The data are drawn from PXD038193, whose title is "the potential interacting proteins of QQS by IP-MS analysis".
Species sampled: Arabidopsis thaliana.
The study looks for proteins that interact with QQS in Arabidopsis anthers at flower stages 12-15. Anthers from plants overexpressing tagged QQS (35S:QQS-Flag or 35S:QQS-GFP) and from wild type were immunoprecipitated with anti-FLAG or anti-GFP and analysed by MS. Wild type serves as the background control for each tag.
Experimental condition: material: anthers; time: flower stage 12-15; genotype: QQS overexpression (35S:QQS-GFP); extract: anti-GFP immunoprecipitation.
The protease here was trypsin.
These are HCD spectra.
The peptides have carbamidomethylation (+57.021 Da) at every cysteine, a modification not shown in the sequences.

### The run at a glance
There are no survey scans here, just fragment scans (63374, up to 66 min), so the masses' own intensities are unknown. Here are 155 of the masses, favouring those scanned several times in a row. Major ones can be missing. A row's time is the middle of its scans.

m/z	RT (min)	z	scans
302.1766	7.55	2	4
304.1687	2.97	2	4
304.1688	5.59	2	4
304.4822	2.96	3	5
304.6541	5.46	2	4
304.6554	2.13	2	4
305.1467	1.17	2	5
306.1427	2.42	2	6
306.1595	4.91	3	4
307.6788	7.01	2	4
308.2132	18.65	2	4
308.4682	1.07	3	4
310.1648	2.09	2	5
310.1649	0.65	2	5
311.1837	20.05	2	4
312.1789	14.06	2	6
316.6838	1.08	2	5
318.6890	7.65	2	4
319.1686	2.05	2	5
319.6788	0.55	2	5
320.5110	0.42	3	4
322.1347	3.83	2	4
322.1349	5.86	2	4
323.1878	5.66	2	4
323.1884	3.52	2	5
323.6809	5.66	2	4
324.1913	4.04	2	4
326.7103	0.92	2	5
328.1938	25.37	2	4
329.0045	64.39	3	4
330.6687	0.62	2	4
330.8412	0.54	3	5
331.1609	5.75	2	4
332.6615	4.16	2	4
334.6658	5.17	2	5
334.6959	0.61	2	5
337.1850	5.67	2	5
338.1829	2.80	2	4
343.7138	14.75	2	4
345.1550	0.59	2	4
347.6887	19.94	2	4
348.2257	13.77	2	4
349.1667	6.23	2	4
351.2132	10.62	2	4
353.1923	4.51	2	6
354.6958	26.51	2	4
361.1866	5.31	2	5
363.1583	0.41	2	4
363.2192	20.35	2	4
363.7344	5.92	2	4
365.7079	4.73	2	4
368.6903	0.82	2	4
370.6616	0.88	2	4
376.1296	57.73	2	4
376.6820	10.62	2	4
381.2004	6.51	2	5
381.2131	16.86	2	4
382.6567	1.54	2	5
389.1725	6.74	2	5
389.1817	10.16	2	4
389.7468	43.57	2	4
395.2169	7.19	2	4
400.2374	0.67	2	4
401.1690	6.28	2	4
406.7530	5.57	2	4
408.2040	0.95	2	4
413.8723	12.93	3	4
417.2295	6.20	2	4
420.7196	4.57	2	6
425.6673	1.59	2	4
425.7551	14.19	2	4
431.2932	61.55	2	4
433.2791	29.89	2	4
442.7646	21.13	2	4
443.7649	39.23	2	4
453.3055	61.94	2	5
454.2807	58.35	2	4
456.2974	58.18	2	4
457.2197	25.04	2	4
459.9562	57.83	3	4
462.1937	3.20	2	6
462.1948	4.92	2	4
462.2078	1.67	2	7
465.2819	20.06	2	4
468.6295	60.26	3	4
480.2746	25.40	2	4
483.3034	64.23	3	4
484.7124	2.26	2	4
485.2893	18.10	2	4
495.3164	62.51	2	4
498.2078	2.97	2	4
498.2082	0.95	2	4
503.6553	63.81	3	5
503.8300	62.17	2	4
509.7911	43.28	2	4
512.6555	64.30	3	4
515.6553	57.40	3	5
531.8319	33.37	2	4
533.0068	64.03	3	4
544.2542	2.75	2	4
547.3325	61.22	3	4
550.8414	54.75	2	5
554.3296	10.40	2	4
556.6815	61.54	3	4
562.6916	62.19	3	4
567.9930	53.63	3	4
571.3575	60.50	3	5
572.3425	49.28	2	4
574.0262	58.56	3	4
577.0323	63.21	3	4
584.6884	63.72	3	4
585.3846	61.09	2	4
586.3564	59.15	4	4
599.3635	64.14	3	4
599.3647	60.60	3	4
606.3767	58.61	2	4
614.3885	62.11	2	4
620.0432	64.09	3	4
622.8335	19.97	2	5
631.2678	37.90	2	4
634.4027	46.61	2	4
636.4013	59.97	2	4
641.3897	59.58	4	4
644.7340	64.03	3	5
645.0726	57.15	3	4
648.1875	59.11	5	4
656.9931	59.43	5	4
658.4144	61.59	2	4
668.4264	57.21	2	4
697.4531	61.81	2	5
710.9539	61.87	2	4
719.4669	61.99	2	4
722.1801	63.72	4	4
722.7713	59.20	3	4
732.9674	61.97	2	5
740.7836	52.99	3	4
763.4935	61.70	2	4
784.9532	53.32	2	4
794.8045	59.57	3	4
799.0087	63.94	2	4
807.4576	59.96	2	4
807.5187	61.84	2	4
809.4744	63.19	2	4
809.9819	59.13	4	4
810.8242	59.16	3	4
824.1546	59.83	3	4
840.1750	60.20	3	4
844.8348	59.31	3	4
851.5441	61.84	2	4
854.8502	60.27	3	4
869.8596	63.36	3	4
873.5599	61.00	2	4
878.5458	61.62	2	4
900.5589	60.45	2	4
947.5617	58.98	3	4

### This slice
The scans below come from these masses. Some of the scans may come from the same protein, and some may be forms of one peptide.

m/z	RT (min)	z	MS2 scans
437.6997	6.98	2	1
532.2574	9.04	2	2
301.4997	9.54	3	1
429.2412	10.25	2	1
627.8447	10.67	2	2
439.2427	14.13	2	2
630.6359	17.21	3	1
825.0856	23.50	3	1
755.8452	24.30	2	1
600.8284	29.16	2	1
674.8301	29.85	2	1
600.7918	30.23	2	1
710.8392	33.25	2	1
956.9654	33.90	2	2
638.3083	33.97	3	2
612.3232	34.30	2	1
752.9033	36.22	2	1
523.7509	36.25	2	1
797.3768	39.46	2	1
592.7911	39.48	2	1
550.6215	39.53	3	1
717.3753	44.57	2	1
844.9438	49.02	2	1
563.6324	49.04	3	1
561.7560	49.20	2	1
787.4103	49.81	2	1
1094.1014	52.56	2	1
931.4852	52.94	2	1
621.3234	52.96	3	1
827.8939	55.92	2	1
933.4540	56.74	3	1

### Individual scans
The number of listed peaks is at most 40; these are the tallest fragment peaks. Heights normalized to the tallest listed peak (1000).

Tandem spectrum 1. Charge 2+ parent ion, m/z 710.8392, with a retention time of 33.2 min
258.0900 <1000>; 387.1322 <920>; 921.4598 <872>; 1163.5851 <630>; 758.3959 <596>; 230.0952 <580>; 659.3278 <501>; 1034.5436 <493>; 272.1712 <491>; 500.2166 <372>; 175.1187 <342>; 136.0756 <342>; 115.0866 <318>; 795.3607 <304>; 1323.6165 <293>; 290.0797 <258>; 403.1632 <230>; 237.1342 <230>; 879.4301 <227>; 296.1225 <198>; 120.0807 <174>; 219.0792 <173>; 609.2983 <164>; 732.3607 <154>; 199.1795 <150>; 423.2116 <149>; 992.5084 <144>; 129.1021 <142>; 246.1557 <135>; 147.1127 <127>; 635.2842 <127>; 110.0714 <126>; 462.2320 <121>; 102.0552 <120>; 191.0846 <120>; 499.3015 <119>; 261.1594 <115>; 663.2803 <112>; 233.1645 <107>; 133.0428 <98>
Ion assignments: {"102.0552": "E immonium", "133.0428": "C(cam) immonium", "136.0756": "Y immonium", "175.1187": "y_1", "230.0952": "a_2", "258.0900": "b_2", "272.1712": "y_2", "290.0797": "internal CE", "387.1322": "b_3", "403.1632": "internal CEL", "499.3015": "y_4", "500.2166": "b_4", "635.2842": "a_5", "659.3278": "y_5", "663.2803": "b_5", "758.3959": "y_6", "921.4598": "y_7", "1034.5436": "y_8", "1163.5851": "y_9", "1323.6165": "y_10"}
Interpretation: PCELYVCNIPR
Certainty: firm
Protein: Pyruvate dehydrogenase E1 component subunit alpha (AT9943_LOCUS7, A0A7G2DRX4)

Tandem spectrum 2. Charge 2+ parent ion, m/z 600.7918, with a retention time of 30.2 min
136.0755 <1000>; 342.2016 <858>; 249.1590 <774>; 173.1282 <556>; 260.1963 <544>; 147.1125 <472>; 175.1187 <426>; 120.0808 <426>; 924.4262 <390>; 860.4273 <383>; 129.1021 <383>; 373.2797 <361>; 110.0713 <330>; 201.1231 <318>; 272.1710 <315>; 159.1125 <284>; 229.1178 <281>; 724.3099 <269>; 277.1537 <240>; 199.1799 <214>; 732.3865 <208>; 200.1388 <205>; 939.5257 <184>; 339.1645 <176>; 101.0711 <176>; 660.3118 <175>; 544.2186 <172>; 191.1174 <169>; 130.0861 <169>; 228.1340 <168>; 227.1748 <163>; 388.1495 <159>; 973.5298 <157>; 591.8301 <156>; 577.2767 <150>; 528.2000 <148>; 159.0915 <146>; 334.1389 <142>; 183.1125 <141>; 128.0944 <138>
Ion assignments: {"136.0755": "Y immonium", "175.1187": "y_1", "249.1590": "a_2", "277.1537": "b_2", "577.2767": "y_4", "660.3118": "y_5-CH4SO", "724.3099": "y_5", "860.4273": "y_7-CH4SO", "924.4262": "y_7"}
Interpretation: LYSIM(ox)EICR
Certainty: firm
Protein: Phragmoplastin DRP1A (DRP1A, P42697)

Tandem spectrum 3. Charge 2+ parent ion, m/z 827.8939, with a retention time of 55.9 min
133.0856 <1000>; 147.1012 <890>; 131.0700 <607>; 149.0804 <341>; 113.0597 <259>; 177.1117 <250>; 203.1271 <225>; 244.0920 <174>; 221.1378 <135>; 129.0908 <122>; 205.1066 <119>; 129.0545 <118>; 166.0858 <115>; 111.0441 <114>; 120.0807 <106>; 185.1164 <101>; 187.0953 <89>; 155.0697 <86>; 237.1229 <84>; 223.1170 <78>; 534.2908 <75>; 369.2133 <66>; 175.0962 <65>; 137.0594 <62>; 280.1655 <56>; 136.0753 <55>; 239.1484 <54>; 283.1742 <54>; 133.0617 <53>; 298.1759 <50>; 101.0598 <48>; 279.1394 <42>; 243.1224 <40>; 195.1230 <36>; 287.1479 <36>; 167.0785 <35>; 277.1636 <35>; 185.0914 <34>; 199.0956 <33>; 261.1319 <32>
Ion assignments: {"120.0807": "F immonium", "136.0753": "Y immonium", "166.0858": "y_1", "237.1229": "y_2", "244.0920": "b_2", "534.2908": "y_5"}
Interpretation: DQIGSFYYFPSLAF
Certainty: tentative
Protein: At4g22010 (SKS4, O65449), if the peptide is right

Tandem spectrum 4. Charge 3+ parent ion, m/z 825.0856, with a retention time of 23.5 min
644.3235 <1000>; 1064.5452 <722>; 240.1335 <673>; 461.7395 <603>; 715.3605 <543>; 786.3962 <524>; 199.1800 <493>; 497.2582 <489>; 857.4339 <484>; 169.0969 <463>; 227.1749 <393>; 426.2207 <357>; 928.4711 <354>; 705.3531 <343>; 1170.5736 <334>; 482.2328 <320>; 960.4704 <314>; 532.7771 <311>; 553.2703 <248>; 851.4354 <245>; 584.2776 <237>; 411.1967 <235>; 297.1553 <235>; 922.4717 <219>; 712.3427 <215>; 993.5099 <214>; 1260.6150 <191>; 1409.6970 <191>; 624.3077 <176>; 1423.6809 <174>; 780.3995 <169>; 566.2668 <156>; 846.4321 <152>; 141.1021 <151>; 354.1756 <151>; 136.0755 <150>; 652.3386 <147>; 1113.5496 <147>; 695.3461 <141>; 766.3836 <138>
Ion assignments: {"141.1021": "internal AP-CO", "169.0969": "internal AP", "240.1335": "internal AAP", "297.1553": "internal PAAG", "354.1756": "internal PAAGG", "411.1967": "internal PAAGGG", "566.2668": "b_9-H2O", "584.2776": "b_9", "644.3235": "y_6", "705.3531": "y_17 2+", "715.3605": "y_7", "780.3995": "b_11", "786.3962": "y_8", "851.4354": "b_12", "857.4339": "y_9", "922.4717": "b_13", "928.4711": "y_10", "993.5099": "b_14", "1064.5452": "b_15", "1113.5496": "y_13", "1170.5736": "y_14", "1409.6970": "y_17"}
Interpretation: VGAGGGGGAPVAAAAPAAGGGAAAAAPAAEEK
Certainty: good
Protein: Pyruvate dehydrogenase E1 component subunit alpha (AT9943_LOCUS7, A0A7G2DRX4)

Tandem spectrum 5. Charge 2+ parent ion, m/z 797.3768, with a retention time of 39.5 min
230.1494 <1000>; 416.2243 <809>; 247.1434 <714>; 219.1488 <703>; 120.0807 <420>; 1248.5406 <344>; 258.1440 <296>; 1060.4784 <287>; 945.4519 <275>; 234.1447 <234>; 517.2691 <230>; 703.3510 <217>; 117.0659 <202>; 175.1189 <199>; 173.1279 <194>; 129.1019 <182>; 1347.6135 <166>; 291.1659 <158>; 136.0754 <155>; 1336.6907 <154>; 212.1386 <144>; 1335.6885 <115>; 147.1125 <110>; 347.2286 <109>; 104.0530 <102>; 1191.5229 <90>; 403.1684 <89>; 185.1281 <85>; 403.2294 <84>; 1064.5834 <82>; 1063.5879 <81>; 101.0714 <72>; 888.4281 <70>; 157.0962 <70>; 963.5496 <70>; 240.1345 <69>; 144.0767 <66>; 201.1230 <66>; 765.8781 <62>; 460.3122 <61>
Ion assignments: {"101.0714": "Q immonium", "104.0530": "M immonium", "120.0807": "F immonium", "129.1019": "internal VG-CO", "157.0962": "internal VG", "175.1189": "y_1", "219.1488": "a_2", "247.1434": "b_2", "403.2294": "b_4", "416.2243": "y_4", "517.2691": "y_5", "703.3510": "y_6", "888.4281": "y_8", "945.4519": "y_9", "1060.4784": "y_10", "1191.5229": "y_11", "1248.5406": "y_12", "1347.6135": "y_13"}
Interpretation: FVVGMDGGQWTPGSR
Certainty: firm
Protein: At4g22010 (SKS4, O65449)

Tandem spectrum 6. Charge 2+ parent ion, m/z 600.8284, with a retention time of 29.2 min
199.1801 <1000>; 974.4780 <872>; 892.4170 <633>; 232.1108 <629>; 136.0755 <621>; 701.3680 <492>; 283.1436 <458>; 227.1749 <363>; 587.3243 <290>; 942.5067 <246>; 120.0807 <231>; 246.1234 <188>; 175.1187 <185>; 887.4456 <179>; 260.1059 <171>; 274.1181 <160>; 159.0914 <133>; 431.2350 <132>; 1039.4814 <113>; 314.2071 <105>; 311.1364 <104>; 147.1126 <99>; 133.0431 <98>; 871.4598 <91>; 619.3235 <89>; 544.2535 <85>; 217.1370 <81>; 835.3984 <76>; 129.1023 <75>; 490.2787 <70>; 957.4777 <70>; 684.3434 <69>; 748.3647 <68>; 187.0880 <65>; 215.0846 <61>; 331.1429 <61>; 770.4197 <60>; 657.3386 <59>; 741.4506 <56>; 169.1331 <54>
Ion assignments: {"159.0914": "W immonium", "175.1187": "y_1", "199.1801": "a_2", "227.1749": "b_2", "246.1234": "internal SW-CO", "274.1181": "internal SW", "314.2071": "b_3", "431.2350": "y_3", "587.3243": "y_5", "684.3434": "y_6-NH3", "701.3680": "y_6", "770.4197": "b_7", "887.4456": "y_7", "974.4780": "y_8"}
Interpretation: LISWNGVQQR
Certainty: firm
Protein: At4g22010 (SKS4, O65449)

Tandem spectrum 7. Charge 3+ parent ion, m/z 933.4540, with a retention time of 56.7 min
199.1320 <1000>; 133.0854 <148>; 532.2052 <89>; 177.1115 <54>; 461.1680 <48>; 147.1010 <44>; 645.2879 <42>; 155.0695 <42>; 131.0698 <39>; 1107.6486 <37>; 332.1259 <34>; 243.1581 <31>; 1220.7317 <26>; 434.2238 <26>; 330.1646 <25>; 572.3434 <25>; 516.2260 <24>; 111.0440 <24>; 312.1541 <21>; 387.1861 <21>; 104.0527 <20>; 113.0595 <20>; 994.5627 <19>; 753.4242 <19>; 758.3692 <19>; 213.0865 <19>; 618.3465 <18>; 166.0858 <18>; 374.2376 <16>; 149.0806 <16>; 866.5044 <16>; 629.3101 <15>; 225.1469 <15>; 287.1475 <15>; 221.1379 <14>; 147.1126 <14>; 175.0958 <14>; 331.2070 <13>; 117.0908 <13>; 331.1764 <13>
Ion assignments: {"104.0527": "M immonium", "147.1126": "y_1", "213.0865": "b_2-H2O", "312.1541": "b_3-H2O", "330.1646": "b_3", "387.1861": "b_4", "434.2238": "y_4", "516.2260": "b_5", "618.3465": "y_6", "629.3101": "b_6"}
Interpretation: (ac)-STVGELACSYAVMILEDEGIAITADK
Certainty: good
Protein: Pyruvate dehydrogenase E1 component subunit alpha (AT9943_LOCUS7, A0A7G2DRX4) (or a close relative)

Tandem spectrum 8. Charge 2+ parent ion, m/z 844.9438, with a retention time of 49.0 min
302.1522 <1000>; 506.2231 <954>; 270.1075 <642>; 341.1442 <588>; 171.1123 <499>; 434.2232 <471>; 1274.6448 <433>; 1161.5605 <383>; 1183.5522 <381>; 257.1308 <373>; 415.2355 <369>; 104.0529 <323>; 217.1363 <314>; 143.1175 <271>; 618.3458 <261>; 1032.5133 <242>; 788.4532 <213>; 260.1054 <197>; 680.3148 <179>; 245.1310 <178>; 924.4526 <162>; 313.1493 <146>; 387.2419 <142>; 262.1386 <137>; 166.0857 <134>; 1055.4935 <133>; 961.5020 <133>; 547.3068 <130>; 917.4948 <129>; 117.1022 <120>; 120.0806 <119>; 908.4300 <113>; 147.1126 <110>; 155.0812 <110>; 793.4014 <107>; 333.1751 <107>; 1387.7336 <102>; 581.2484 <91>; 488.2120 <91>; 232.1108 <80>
Compared with scan 7, this peptide measures about 1109.47 Da lighter. The peaks in common include that scan's y_1, y_4 and y_6.
Ion assignments: {"104.0529": "M immonium", "143.1175": "a_2", "147.1126": "y_1", "171.1123": "b_2", "217.1363": "internal MI-CO", "245.1310": "internal MI", "262.1386": "y_2", "302.1522": "b_3", "333.1751": "y_3", "387.2419": "a_4", "415.2355": "b_4", "434.2232": "y_4", "547.3068": "y_5", "618.3458": "y_6", "788.4532": "y_8", "917.4948": "y_9", "1032.5133": "y_10", "1161.5605": "y_11", "1274.6448": "y_12", "1387.7336": "y_13"}
Interpretation: AVMILEDEGIAITADK
Certainty: firm
Protein: Pyruvate dehydrogenase E1 component subunit alpha (AT9943_LOCUS7, A0A7G2DRX4) (or a close relative)

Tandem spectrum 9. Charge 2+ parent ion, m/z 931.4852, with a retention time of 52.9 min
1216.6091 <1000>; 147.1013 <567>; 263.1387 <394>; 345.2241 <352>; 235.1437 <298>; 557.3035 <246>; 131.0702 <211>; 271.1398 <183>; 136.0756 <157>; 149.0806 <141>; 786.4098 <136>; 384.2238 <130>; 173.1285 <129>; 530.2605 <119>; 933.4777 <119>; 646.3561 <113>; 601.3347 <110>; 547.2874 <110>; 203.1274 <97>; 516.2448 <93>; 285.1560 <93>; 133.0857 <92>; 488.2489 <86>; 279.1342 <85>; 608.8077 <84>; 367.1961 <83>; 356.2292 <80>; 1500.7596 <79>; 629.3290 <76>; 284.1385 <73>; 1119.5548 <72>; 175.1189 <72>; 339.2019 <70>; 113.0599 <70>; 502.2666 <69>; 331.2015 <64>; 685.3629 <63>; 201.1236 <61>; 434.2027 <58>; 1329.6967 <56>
Ion assignments: {"136.0756": "Y immonium", "175.1189": "y_1", "235.1437": "a_2", "263.1387": "b_2", "271.1398": "internal VGN", "284.1385": "internal PW", "285.1560": "internal GNL", "345.2241": "y_3", "384.2238": "internal VGNL", "434.2027": "internal YVGN", "516.2448": "b_5-NH3", "557.3035": "y_5", "608.8077": "y_10 2+", "629.3290": "b_6-NH3", "646.3561": "b_6", "685.3629": "y_6", "786.4098": "y_7", "933.4777": "y_8", "1119.5548": "y_9", "1216.6091": "y_10", "1329.6967": "y_11", "1500.7596": "y_13"}
Interpretation: VYVGNLPWFTQPDGLR
Certainty: firm
Protein: Pyruvate dehydrogenase E1 component subunit alpha (AT9943_LOCUS7, A0A7G2DRX4)

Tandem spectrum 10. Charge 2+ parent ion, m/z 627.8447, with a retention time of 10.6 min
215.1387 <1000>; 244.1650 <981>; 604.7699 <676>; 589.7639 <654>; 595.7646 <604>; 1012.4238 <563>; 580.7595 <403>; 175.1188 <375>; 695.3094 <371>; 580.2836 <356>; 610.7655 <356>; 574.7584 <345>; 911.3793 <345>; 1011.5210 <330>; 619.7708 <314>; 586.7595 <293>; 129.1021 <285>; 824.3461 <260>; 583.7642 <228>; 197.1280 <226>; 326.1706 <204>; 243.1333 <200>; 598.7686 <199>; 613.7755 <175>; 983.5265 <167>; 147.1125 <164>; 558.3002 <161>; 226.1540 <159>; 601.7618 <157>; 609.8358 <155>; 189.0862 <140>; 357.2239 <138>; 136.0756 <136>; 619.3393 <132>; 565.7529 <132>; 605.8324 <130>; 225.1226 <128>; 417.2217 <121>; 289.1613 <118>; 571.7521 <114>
Ion assignments: {"129.1021": "y_1-H2O", "147.1125": "y_1", "226.1540": "y_2-H2O", "244.1650": "y_2", "619.3393": "precursor-NH3 2+", "983.5265": "a_9", "1011.5210": "b_9"}
Interpretation: RNPEVLNSTPK
Certainty: tentative
Protein: Pyruvate dehydrogenase E1 component subunit alpha (AT9943_LOCUS7, A0A7G2DRX4), if the peptide is right

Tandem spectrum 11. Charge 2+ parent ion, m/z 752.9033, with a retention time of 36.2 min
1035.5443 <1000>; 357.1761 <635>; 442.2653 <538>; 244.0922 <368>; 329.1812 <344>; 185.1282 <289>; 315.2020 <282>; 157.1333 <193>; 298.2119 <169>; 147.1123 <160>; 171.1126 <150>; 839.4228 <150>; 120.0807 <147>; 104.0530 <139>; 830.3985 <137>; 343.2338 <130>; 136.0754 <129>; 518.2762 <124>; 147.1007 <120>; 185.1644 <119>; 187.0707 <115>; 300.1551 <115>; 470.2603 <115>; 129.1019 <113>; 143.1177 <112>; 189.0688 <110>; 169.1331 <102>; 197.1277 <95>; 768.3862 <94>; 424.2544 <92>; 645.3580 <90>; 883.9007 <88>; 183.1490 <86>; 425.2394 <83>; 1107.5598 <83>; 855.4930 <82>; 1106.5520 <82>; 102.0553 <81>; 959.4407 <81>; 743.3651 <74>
Ion assignments: {"102.0553": "E immonium", "120.0807": "F immonium", "129.1019": "y_1-H2O", "143.1177": "a_2", "147.1123": "y_1", "171.1126": "b_2", "244.0922": "internal GEG", "300.1551": "b_3", "329.1812": "a_4", "357.1761": "b_4", "442.2653": "a_5", "470.2603": "b_5", "518.2762": "y_11 2+", "768.3862": "y_8", "839.4228": "y_9", "1035.5443": "y_11"}
Interpretation: IGEGIPVATGAAFSSK
Certainty: good
Protein: Pyruvate dehydrogenase E1 component subunit alpha (AT9943_LOCUS7, A0A7G2DRX4)

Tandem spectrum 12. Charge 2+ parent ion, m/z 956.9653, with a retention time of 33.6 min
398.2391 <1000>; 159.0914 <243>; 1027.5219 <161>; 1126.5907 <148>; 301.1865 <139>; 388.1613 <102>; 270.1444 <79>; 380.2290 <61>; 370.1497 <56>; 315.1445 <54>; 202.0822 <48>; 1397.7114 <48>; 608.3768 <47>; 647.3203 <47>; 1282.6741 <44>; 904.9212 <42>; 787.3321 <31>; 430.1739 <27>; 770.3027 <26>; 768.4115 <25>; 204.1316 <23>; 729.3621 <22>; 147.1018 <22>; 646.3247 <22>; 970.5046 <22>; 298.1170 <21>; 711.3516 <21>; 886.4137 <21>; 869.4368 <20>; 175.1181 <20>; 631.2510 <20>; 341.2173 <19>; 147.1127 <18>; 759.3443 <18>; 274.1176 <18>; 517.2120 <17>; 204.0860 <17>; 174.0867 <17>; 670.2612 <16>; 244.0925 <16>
Ion assignments: {"147.1127": "y_1", "159.0914": "W immonium", "174.0867": "a_2", "202.0822": "b_2", "204.1316": "y_2", "244.0925": "internal QD", "274.1176": "internal SW", "301.1865": "y_3", "315.1445": "internal WQ", "370.1497": "b_3-H2O", "380.2290": "y_4-H2O", "388.1613": "b_3", "398.2391": "y_4", "430.1739": "internal WQD", "608.3768": "y_6", "631.2510": "b_5", "670.2612": "b_6-H2O", "759.3443": "a_7", "768.4115": "y_7", "770.3027": "b_7-NH3", "787.3321": "b_7", "886.4137": "b_8", "970.5046": "y_9", "1027.5219": "y_10", "1126.5907": "y_11", "1282.6741": "y_13", "1397.7114": "y_14"}
Interpretation: NSWQDGVVGTTCPIPPGK
Certainty: firm
Protein: At4g22010 (SKS4, O65449)

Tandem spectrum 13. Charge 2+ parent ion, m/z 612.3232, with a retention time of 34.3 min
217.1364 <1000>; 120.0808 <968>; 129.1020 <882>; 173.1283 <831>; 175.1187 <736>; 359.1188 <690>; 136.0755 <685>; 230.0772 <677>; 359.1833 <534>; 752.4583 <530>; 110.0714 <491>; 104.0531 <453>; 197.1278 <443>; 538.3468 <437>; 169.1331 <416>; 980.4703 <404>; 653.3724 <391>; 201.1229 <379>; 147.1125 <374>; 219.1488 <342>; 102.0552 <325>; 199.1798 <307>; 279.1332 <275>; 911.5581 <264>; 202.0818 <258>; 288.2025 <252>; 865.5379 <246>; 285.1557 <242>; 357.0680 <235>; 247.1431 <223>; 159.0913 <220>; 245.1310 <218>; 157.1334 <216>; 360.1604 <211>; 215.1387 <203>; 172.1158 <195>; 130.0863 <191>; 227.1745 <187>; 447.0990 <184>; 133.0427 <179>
Ion assignments: {"102.0552": "E immonium", "110.0714": "H immonium", "175.1187": "y_1", "202.0818": "a_2", "230.0772": "b_2", "288.2025": "y_2", "359.1188": "b_3", "538.3468": "y_4", "653.3724": "y_5"}
Interpretation: NDEIVDHLLR
Certainty: firm
Protein: SIT4 phosphatase-associated family protein (At3g45190, F4J5I0)

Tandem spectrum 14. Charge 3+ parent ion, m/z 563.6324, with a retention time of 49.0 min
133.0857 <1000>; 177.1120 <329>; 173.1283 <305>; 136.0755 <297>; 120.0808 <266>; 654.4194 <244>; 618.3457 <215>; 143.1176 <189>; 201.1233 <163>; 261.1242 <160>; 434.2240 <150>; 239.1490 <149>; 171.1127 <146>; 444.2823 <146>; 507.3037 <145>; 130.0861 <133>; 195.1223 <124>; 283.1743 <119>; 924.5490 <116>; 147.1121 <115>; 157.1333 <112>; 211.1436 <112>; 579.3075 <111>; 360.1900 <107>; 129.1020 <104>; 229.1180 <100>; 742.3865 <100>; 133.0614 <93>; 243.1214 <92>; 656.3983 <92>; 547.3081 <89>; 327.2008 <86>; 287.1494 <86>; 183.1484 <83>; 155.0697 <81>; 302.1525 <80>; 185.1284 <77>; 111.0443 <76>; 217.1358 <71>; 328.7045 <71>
The same neutral mass as scan 8, in a different charge state and at about the same time. Shared peaks include scan 8's b_2, b_3, y_1, y_4, y_5 and y_6.
Ion assignments: {"129.1020": "y_1-H2O", "130.0861": "y_1-NH3", "143.1176": "a_2", "147.1121": "y_1", "171.1127": "b_2", "302.1525": "b_3", "434.2240": "y_4", "547.3081": "y_5", "618.3457": "y_6"}
Interpretation: AVMILEDEGIAITADK
Certainty: good
Protein: Pyruvate dehydrogenase E1 component subunit alpha (AT9943_LOCUS7, A0A7G2DRX4) (or a close relative)

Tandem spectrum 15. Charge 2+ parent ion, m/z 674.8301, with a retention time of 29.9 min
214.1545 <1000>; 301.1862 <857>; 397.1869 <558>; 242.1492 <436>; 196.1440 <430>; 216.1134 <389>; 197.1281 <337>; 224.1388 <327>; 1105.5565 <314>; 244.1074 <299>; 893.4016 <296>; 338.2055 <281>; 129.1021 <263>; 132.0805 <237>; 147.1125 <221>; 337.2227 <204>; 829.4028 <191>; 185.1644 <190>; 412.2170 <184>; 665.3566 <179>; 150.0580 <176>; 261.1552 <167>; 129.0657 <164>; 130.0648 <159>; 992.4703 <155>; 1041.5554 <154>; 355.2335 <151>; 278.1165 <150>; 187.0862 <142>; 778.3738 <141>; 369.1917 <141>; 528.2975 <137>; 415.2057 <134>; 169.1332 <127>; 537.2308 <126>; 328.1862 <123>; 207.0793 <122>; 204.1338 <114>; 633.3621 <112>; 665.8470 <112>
Ion assignments: {"129.1021": "y_1-H2O", "147.1125": "y_1", "204.1338": "y_2", "216.1134": "a_2", "244.1074": "b_2", "301.1862": "y_3", "412.2170": "y_4-NH3", "1105.5565": "y_11"}
Interpretation: GWGGNTFTVQPGK
Certainty: good
Protein: At4g22010 (SKS4, O65449)
Further peaks fit a co-eluting peptide: QILVDLQM(ox)ENK/2 at m/z 673.85, with b_2 242.1492, y_2 261.1552, b_3 355.2335, y_4 537.2308, y_6 778.3738, y_7 893.4016, y_8 992.4703

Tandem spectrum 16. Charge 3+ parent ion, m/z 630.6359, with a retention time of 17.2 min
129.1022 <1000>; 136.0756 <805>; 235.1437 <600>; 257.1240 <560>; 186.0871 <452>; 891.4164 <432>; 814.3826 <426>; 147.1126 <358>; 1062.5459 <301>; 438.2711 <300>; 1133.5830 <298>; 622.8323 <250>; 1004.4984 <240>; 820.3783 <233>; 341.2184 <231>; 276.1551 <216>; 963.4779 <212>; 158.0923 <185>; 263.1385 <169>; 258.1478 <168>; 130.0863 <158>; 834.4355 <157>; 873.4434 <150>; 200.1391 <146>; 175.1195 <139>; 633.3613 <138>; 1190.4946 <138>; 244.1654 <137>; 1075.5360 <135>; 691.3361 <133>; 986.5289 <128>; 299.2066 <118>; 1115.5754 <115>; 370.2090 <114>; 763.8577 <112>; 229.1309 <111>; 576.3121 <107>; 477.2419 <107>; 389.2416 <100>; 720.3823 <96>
Ion assignments: {"129.1022": "y_1-H2O", "130.0863": "y_1-NH3", "136.0756": "Y immonium", "147.1126": "y_1", "235.1437": "a_2", "244.1654": "y_2", "263.1385": "b_2", "341.2184": "y_3", "438.2711": "y_4", "763.8577": "y_13 2+", "814.3826": "y_14 2+"}
Interpretation: VYTSSTSYRDEYPPPK
Certainty: good
Protein: At4g22010 (SKS4, O65449)
Further peaks fit a co-eluting peptide: KAVENSPFLEK/2 at m/z 631.34, with b_2 200.1391, y_2 276.1551, b_3 299.2066, y_3 389.2416, y_5 633.3613, y_7 834.4355, b_8 873.4434, y_8 963.4779, b_9 986.5289, y_9 1062.5459, b_10 1115.5754, y_10 1133.5830

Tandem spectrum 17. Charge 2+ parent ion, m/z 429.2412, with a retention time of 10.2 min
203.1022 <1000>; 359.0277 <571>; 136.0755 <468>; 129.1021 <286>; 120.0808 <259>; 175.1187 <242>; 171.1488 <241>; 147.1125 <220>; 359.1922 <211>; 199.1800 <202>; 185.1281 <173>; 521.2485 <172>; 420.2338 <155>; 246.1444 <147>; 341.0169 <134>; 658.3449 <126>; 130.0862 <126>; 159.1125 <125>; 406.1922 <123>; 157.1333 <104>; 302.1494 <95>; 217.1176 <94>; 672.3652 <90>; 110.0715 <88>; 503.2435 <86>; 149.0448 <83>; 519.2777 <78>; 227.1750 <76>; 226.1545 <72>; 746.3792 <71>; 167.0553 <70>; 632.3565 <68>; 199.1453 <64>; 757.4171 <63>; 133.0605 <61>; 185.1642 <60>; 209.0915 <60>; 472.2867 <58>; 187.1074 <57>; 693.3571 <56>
Ion assignments: {"129.1021": "y_1-H2O", "130.0862": "y_1-NH3", "147.1125": "y_1", "209.0915": "b_2-NH3", "406.1922": "y_4", "420.2338": "precursor-H2O 2+", "519.2777": "y_5", "632.3565": "y_6", "693.3571": "b_7-H2O"}
Interpretation: QPILSGDK
Certainty: good
Protein: SIT4 phosphatase-associated family protein (At3g45190, F4J5I0)

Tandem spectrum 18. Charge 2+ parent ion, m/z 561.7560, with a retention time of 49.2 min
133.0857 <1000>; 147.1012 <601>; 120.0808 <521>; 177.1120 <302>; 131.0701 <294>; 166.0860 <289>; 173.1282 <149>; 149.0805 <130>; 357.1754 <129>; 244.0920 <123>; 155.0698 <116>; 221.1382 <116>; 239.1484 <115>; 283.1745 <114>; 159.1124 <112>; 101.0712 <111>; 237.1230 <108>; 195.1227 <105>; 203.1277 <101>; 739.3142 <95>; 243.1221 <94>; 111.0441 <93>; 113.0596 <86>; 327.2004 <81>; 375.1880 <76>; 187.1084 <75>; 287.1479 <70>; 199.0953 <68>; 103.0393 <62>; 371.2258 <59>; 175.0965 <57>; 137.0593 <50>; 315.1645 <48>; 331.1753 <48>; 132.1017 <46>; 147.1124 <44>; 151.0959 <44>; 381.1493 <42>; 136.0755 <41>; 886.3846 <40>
Ion assignments: {"120.0808": "F immonium", "166.0860": "y_1", "237.1230": "y_2", "381.1493": "b_3", "739.3142": "b_7", "886.3846": "b_8"}
Interpretation: EHNMLGGFAF
Certainty: fair
Protein: Pyruvate dehydrogenase E1 component subunit alpha (AT9943_LOCUS7, A0A7G2DRX4), if the peptide is right

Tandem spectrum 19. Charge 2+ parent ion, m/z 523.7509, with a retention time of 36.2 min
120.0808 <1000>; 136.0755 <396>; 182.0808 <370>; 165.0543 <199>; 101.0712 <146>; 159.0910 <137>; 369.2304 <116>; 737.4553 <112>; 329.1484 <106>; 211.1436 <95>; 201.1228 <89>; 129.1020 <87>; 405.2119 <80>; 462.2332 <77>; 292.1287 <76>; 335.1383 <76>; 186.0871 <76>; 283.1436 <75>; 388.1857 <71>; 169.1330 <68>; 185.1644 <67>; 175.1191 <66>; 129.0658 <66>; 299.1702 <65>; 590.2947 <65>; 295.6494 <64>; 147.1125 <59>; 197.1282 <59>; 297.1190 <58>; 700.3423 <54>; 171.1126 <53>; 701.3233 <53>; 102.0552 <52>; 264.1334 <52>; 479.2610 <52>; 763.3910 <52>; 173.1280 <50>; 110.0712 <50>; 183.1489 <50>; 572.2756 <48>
Ion assignments: {"101.0712": "a_1", "120.0808": "F immonium", "136.0755": "Y immonium", "171.1126": "internal LG", "182.0808": "y_1", "186.0871": "internal GQ", "264.1334": "a_2", "292.1287": "b_2", "299.1702": "internal LGQ", "329.1484": "y_2", "388.1857": "b_3-NH3", "405.2119": "b_3", "462.2332": "b_4", "572.2756": "b_5-H2O", "590.2947": "b_5", "700.3423": "b_6-H2O", "701.3233": "b_6-NH3"}
Interpretation: QYLGQQFY
Certainty: firm
Protein: At4g22010 (SKS4, O65449)

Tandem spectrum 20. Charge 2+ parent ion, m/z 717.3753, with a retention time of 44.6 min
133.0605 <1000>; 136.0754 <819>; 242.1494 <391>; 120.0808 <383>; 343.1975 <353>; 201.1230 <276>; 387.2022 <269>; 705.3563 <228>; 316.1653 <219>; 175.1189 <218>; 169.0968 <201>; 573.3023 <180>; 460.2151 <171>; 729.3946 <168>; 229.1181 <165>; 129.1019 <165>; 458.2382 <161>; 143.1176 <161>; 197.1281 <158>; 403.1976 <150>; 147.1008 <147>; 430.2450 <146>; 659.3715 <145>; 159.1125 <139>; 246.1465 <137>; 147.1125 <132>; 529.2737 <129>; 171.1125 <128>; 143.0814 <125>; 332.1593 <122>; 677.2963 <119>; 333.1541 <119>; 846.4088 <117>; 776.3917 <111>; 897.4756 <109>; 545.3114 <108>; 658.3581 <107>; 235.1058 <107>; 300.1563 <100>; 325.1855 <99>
Ion assignments: {"120.0808": "F immonium", "133.0605": "y_1", "136.0754": "Y immonium", "143.0814": "b_2", "143.1176": "internal AV-CO", "169.0968": "internal PA", "171.1125": "internal AV", "201.1230": "internal VT", "229.1181": "y_2-NH3", "235.1058": "internal AY", "242.1494": "b_3", "246.1465": "y_2", "316.1653": "internal PAF", "325.1855": "b_4-H2O", "332.1593": "internal PAY", "343.1975": "b_4", "387.2022": "internal PAFA", "403.1976": "internal APAY", "460.2151": "internal PAYAG", "573.3023": "internal PAYAGI", "658.3581": "b_7", "705.3563": "y_7", "729.3946": "b_8", "776.3917": "y_8", "897.4756": "b_10"}
Interpretation: AAVTPAFAPAYAGIN
Certainty: firm
Protein: Germin-like protein subfamily 3 member 3 (GER3, P94072)

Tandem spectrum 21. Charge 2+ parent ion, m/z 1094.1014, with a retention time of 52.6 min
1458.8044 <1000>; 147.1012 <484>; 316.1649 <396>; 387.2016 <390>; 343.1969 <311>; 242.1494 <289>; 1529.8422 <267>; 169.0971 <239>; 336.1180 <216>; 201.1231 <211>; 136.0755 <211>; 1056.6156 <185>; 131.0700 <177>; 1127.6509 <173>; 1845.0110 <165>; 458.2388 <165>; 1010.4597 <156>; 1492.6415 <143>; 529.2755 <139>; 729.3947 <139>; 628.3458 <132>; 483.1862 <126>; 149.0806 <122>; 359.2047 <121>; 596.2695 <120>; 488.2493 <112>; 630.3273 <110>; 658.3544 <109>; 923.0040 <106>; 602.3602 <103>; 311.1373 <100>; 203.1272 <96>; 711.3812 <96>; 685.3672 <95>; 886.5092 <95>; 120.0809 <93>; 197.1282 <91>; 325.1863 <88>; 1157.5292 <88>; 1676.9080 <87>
Compared with scan 20, the neutral mass is about 753.45 Da heavier. The peaks in common include scan 20's b_3, b_4, b_7 and b_8. Shifted by that mass: that scan's y_1 to 886.5092 (y_9 here), y_7 to 1458.8044 (y_15 here), y_8 to 1529.8422 (y_16 here).
Ion assignments: {"120.0809": "F immonium", "136.0755": "Y immonium", "169.0971": "internal PA", "201.1231": "internal VT", "242.1494": "b_3", "316.1649": "internal PAF", "325.1863": "b_4-H2O", "343.1969": "b_4", "387.2016": "internal PAFA", "602.3602": "y_6", "658.3544": "b_7", "711.3812": "b_8-H2O", "729.3947": "b_8", "886.5092": "y_9", "923.0040": "y_19 2+", "1056.6156": "y_11", "1127.6509": "y_12", "1458.8044": "y_15", "1529.8422": "y_16", "1676.9080": "y_17", "1845.0110": "y_19"}
Interpretation: AAVTPAFAPAYAGINGLGVSLAR
Certainty: good
Protein: Germin-like protein subfamily 3 member 3 (GER3, P94072)

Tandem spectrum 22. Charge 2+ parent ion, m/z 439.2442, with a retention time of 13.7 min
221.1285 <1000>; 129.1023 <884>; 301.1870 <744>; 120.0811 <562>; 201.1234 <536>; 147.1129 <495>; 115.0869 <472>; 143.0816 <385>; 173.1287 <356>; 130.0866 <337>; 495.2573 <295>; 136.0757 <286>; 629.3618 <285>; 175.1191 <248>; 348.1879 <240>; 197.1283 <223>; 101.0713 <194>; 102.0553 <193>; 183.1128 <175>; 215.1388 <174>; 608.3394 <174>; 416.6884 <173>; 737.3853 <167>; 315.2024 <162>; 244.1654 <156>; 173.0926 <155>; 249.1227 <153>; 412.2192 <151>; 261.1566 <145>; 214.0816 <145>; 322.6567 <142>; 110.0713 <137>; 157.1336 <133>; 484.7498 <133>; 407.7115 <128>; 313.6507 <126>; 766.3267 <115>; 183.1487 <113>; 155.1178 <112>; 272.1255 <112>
Ion assignments: {"101.0713": "Q immonium", "120.0811": "F immonium", "129.1023": "y_1-H2O", "130.0866": "y_1-NH3", "147.1129": "y_1", "221.1285": "a_2", "249.1227": "b_2", "301.1870": "y_3", "412.2192": "y_4-NH3", "629.3618": "y_6"}
Interpretation: TFTVQPGK
Certainty: tentative
Protein: At4g22010 (SKS4, O65449), if the peptide is right

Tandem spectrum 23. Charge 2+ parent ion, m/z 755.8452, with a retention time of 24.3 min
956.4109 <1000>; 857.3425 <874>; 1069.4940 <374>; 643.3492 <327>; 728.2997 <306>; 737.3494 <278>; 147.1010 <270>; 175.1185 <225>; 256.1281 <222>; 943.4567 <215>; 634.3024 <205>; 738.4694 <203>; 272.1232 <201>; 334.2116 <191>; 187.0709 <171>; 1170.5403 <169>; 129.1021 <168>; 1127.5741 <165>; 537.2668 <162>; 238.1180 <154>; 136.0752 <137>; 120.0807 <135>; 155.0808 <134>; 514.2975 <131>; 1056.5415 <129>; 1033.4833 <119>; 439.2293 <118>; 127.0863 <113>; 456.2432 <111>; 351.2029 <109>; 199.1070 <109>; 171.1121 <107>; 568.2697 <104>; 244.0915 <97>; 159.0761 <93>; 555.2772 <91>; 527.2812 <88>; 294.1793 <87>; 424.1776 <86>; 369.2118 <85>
Ion assignments: {"127.0863": "internal GP-CO", "136.0752": "Y immonium", "155.0808": "internal GP", "159.0761": "a_2", "171.1121": "internal PT-CO", "175.1185": "y_1", "187.0709": "b_2", "199.1070": "internal PT", "238.1180": "internal GPT-H2O", "244.0915": "b_3", "256.1281": "internal GPT", "369.2118": "internal GPTL", "424.1776": "b_5-H2O", "439.2293": "y_3", "527.2812": "a_6", "537.2668": "b_6-H2O", "555.2772": "b_6", "568.2697": "y_4", "634.3024": "y_10 2+", "728.2997": "y_5", "857.3425": "y_6", "956.4109": "y_7", "1069.4940": "y_8", "1170.5403": "y_9"}
Interpretation: GEGPTLVECETYR
Certainty: firm
Protein: Pyruvate dehydrogenase E1 component subunit alpha (AT9943_LOCUS7, A0A7G2DRX4)

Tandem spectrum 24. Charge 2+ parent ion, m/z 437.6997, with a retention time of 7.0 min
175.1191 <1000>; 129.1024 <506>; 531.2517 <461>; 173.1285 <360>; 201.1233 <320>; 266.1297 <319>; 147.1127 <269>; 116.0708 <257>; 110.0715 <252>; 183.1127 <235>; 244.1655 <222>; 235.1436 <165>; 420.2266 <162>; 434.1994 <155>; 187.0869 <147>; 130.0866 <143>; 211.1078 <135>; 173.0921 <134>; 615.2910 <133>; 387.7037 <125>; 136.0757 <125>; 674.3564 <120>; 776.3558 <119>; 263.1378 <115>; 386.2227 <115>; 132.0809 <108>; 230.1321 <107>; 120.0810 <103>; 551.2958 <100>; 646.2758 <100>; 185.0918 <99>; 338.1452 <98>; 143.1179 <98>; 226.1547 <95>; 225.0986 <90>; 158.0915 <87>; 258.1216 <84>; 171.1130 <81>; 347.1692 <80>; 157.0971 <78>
Ion assignments: {"158.0915": "y_1-NH3", "175.1191": "y_1", "201.1233": "a_2", "211.1078": "b_2-H2O", "266.1297": "y_5 2+", "347.1692": "y_3", "434.1994": "y_4", "531.2517": "y_5", "646.2758": "y_6"}
Interpretation: EVDPSGDR
Certainty: good
Protein: Phragmoplastin DRP1A (DRP1A, P42697)

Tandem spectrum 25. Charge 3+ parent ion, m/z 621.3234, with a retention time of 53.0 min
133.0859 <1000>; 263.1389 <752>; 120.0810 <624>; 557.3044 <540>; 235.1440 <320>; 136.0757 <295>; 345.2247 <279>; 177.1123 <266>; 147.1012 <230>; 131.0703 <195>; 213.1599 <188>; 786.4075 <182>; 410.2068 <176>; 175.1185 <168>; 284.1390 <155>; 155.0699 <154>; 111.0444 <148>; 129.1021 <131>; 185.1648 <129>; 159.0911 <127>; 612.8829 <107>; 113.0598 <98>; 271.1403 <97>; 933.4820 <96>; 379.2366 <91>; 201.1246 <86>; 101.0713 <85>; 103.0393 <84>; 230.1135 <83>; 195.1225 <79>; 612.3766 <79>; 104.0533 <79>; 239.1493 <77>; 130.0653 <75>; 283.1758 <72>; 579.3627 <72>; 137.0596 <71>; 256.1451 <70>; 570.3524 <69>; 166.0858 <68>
Same neutral mass as scan 9, in a different charge state and at about the same time. The peaks in common include scan 9's b_2, y_1, y_3, y_5, y_7 and y_8.
Ion assignments: {"101.0713": "Q immonium", "120.0810": "F immonium", "136.0757": "Y immonium", "159.0911": "W immonium", "175.1185": "y_1", "230.1135": "internal TQ", "235.1440": "a_2", "256.1451": "internal PW-CO", "263.1389": "b_2", "271.1403": "internal VGN", "284.1390": "internal PW", "345.2247": "y_3", "557.3044": "y_5", "786.4075": "y_7", "933.4820": "y_8"}
Interpretation: VYVGNLPWFTQPDGLR
Certainty: good
Protein: Pyruvate dehydrogenase E1 component subunit alpha (AT9943_LOCUS7, A0A7G2DRX4)

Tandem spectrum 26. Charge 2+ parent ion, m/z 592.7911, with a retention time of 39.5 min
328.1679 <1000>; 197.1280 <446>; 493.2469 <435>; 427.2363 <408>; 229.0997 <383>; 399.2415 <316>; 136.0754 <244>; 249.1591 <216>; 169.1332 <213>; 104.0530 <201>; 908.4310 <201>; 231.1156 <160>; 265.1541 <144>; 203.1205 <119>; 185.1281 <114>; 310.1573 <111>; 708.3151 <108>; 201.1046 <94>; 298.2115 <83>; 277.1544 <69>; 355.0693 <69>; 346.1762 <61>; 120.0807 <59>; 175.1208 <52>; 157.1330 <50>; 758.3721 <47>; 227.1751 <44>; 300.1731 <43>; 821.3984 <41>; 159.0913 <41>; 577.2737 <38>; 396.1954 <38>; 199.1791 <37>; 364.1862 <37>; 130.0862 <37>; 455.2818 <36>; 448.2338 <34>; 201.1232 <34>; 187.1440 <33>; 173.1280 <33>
Against scan 2, the neutral mass is about 16.00 Da lighter. Shared peaks include scan 2's b_2, y_1 and y_4. Shifted by that mass: that scan's y_5 to 708.3151, y_7 to 908.4310.
Ion assignments: {"104.0530": "M immonium", "136.0754": "Y immonium", "175.1208": "y_1", "249.1591": "a_2", "277.1544": "b_2", "346.1762": "b_3-H2O", "364.1862": "b_3", "448.2338": "y_3", "577.2737": "y_4", "708.3151": "y_5", "821.3984": "y_6", "908.4310": "y_7"}
Interpretation: LYSIMEICR
Certainty: firm
Protein: Phragmoplastin DRP1A (DRP1A, P42697)

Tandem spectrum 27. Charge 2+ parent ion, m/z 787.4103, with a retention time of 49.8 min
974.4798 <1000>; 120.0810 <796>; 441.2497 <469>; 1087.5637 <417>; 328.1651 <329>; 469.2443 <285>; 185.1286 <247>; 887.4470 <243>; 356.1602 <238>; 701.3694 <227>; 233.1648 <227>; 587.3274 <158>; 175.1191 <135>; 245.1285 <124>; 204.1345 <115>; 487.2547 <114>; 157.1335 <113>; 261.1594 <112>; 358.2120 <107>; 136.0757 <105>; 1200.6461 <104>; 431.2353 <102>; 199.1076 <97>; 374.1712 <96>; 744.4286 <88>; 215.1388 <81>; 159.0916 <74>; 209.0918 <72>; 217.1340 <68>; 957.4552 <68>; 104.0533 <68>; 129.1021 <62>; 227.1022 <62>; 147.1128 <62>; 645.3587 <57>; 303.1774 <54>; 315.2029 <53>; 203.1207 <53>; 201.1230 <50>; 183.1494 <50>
Compared with scan 6, the neutral mass is about 373.16 Da heavier. Recurring here: that scan's y_1, y_3, y_5, y_6, y_7 and y_8.
Ion assignments: {"120.0810": "F immonium", "159.0916": "W immonium", "175.1191": "y_1", "199.1076": "a_2", "201.1230": "internal IS", "209.0918": "b_2-H2O", "217.1340": "internal PF-CO", "227.1022": "b_2", "233.1648": "internal FL-CO", "245.1285": "internal PF", "261.1594": "internal FL", "303.1774": "y_2", "356.1602": "b_3-H2O", "358.2120": "internal PFL", "374.1712": "b_3", "431.2353": "y_3", "469.2443": "b_4-H2O", "487.2547": "b_4", "587.3274": "y_5", "701.3694": "y_6", "887.4470": "y_7", "957.4552": "y_8-NH3", "974.4798": "y_8", "1087.5637": "y_9", "1200.6461": "y_10"}
Interpretation: EPFLISWNGVQQR
Certainty: firm
Protein: At4g22010 (SKS4, O65449)

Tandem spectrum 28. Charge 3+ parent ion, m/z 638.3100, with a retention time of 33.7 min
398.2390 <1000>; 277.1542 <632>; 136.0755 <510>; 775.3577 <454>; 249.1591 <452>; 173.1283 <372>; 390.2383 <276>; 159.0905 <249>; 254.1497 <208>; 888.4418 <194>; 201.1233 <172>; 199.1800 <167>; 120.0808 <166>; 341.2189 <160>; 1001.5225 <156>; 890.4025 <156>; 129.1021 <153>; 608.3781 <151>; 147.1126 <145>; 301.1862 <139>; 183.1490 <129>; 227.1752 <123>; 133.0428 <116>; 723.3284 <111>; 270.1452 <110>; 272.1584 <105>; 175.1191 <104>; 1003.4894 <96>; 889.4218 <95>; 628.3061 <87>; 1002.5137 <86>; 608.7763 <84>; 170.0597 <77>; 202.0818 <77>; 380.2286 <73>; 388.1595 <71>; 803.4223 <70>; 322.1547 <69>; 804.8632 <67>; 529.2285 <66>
The same neutral mass as scan 12, in a different charge state and at about the same time. Recurring here: that scan's b_2, b_3, y_1, y_3, y_4 and y_6.
Ion assignments: {"129.1021": "y_1-H2O", "133.0428": "C(cam) immonium", "147.1126": "y_1", "159.0905": "W immonium", "202.0818": "b_2", "301.1862": "y_3", "380.2286": "y_4-H2O", "388.1595": "b_3", "398.2390": "y_4", "608.3781": "y_6"}
Interpretation: NSWQDGVVGTTCPIPPGK
Certainty: good
Protein: At4g22010 (SKS4, O65449)

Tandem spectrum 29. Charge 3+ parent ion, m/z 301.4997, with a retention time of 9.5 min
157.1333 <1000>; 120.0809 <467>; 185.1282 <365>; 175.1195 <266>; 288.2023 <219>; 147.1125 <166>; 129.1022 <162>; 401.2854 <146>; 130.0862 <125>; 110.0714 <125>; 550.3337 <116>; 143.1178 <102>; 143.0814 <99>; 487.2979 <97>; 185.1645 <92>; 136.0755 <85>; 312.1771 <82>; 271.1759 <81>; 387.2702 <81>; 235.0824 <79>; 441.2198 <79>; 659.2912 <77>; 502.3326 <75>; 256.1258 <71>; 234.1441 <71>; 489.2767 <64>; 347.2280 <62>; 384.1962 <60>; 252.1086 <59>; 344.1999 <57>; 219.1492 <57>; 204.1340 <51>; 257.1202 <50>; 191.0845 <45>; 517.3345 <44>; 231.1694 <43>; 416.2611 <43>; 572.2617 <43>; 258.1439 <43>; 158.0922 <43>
Ion assignments: {"110.0714": "H immonium", "136.0755": "Y immonium", "158.0922": "y_1-NH3", "175.1195": "y_1", "271.1759": "y_2-NH3", "288.2023": "y_2", "344.1999": "y_5 2+", "387.2702": "y_3", "550.3337": "y_4"}
Interpretation: TNHYVLR
Certainty: firm
Protein: At4g22010 (SKS4, O65449)

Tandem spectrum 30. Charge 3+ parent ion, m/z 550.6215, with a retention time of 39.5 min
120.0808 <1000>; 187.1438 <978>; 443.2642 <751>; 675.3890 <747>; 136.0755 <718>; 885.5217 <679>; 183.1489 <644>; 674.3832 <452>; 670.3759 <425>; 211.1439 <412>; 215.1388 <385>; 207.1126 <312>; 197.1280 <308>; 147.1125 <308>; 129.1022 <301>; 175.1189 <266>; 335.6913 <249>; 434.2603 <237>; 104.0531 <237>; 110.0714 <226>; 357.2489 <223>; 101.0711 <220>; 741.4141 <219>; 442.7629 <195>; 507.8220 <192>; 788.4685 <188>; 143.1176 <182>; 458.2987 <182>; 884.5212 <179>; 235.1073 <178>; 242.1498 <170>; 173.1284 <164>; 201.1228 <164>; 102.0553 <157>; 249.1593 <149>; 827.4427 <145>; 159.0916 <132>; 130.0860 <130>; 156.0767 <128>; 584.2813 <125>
Ion assignments: {"120.0808": "F immonium", "129.1022": "y_1-H2O", "130.0860": "y_1-NH3", "136.0755": "Y immonium", "147.1125": "y_1", "207.1126": "a_2", "235.1073": "b_2", "335.6913": "y_6 2+", "357.2489": "y_3", "458.2987": "y_4", "670.3759": "y_6", "741.4141": "y_7"}
Interpretation: YAVNGASFVAPDTPLK
Certainty: good
Protein: At4g22010 (SKS4, O65449)

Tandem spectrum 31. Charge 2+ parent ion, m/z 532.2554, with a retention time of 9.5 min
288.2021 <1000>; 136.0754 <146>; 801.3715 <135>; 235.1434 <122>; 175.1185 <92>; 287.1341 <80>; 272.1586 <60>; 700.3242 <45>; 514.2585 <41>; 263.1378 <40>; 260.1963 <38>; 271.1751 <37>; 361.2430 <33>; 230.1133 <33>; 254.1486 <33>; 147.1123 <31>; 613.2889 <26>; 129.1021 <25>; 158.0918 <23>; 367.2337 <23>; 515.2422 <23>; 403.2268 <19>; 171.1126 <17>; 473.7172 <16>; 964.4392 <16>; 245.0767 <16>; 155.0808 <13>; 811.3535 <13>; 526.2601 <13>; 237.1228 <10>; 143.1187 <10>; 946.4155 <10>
Ion assignments: {"136.0754": "Y immonium", "158.0918": "y_1-NH3", "175.1185": "y_1", "235.1434": "a_2", "263.1378": "b_2", "473.7172": "y_8-H2O 2+", "526.2601": "y_4", "613.2889": "y_5", "700.3242": "y_6", "801.3715": "y_7", "946.4155": "y_8-H2O", "964.4392": "y_8"}
Interpretation: VYTSSTSYR
Certainty: firm
Protein: At4g22010 (SKS4, O65449)

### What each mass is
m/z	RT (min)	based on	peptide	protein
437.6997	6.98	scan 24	EVDPSGDR	DRP1A
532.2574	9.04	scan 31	VYTSSTSYR	SKS4
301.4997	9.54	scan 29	TNHYVLR	SKS4
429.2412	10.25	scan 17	QPILSGDK	SIT4 phosphatase-associated family protein (F4J5I0)
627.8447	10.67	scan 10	RNPEVLNSTPK (uncertain)	Pyruvate dehydrogenase E1 component subunit alpha (A0A7G2DRX4), if the peptide is right
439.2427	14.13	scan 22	TFTVQPGK (only a guess)	SKS4, if the peptide is right
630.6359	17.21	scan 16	VYTSSTSYRDEYPPPK	SKS4
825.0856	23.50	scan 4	VGAGGGGGAPVAAAAPAAGGGAAAAAPAAEEK	Pyruvate dehydrogenase E1 component subunit alpha (A0A7G2DRX4)
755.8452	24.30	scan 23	GEGPTLVECETYR	Pyruvate dehydrogenase E1 component subunit alpha (A0A7G2DRX4)
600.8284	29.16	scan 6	LISWNGVQQR	SKS4
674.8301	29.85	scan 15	GWGGNTFTVQPGK	SKS4
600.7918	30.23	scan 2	LYSIM(ox)EICR	DRP1A
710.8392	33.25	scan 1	PCELYVCNIPR	Pyruvate dehydrogenase E1 component subunit alpha (A0A7G2DRX4)
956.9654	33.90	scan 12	NSWQDGVVGTTCPIPPGK	SKS4
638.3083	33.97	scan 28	NSWQDGVVGTTCPIPPGK	SKS4
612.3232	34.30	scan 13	NDEIVDHLLR	SIT4 phosphatase-associated family protein (F4J5I0)
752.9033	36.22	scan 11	IGEGIPVATGAAFSSK	Pyruvate dehydrogenase E1 component subunit alpha (A0A7G2DRX4)
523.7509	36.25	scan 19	QYLGQQFY	SKS4
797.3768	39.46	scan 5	FVVGMDGGQWTPGSR	SKS4
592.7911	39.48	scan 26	LYSIMEICR	DRP1A
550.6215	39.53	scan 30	YAVNGASFVAPDTPLK	SKS4
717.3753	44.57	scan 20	AAVTPAFAPAYAGIN	GER3
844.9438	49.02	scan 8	AVMILEDEGIAITADK	Pyruvate dehydrogenase E1 component subunit alpha (A0A7G2DRX4) (or a close relative)
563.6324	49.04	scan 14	AVMILEDEGIAITADK	Pyruvate dehydrogenase E1 component subunit alpha (A0A7G2DRX4) (or a close relative)
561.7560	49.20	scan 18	EHNMLGGFAF (uncertain)	Pyruvate dehydrogenase E1 component subunit alpha (A0A7G2DRX4), if the peptide is right
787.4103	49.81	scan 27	EPFLISWNGVQQR	SKS4
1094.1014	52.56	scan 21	AAVTPAFAPAYAGINGLGVSLAR	GER3
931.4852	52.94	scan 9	VYVGNLPWFTQPDGLR	Pyruvate dehydrogenase E1 component subunit alpha (A0A7G2DRX4)
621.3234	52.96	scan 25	VYVGNLPWFTQPDGLR	Pyruvate dehydrogenase E1 component subunit alpha (A0A7G2DRX4)
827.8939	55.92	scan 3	DQIGSFYYFPSLAF (uncertain)	SKS4, if the peptide is right
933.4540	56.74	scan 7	(ac)-STVGELACSYAVMILEDEGIAITADK	Pyruvate dehydrogenase E1 component subunit alpha (A0A7G2DRX4) (or a close relative)

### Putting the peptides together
- Scans 1, 4, 7, 8, 9, 11, 14, 23 and 25: 7 peptides of Pyruvate dehydrogenase E1 component subunit alpha (AT9943_LOCUS7, A0A7G2DRX4). These scans cover residues 2-27, 63-94, 302-317, 419-431, 649-659 and 756-771 of its 835 residues. 2 of the peptides could also come from a close relative. Scans 10 and 18 may belong here too.
- Scans 2, 24 and 26: 2 peptides of Phragmoplastin DRP1A (DRP1A, P42697). These scans cover residues 198-205 and 332-340 of its 610 residues.
- Scans 5, 6, 12, 15, 16, 19, 27, 28, 29, 30 and 31: 10 peptides of At4g22010 (SKS4, O65449). These scans cover residues 76-88, 90-107, 169-175, 196-208, 364-379, 442-456, 500-507 and 510-525 of its 541 residues. Scans 3 and 22 may belong here too.
- Scans 13 and 17: 2 peptides of SIT4 phosphatase-associated family protein (At3g45190, F4J5I0). These scans cover residues 396-405 and 419-426 of its 789 residues.
- Scans 20 and 21: 2 peptides of Germin-like protein subfamily 3 member 3 (GER3, P94072). These scans cover residues 69-91 of its 211 residues.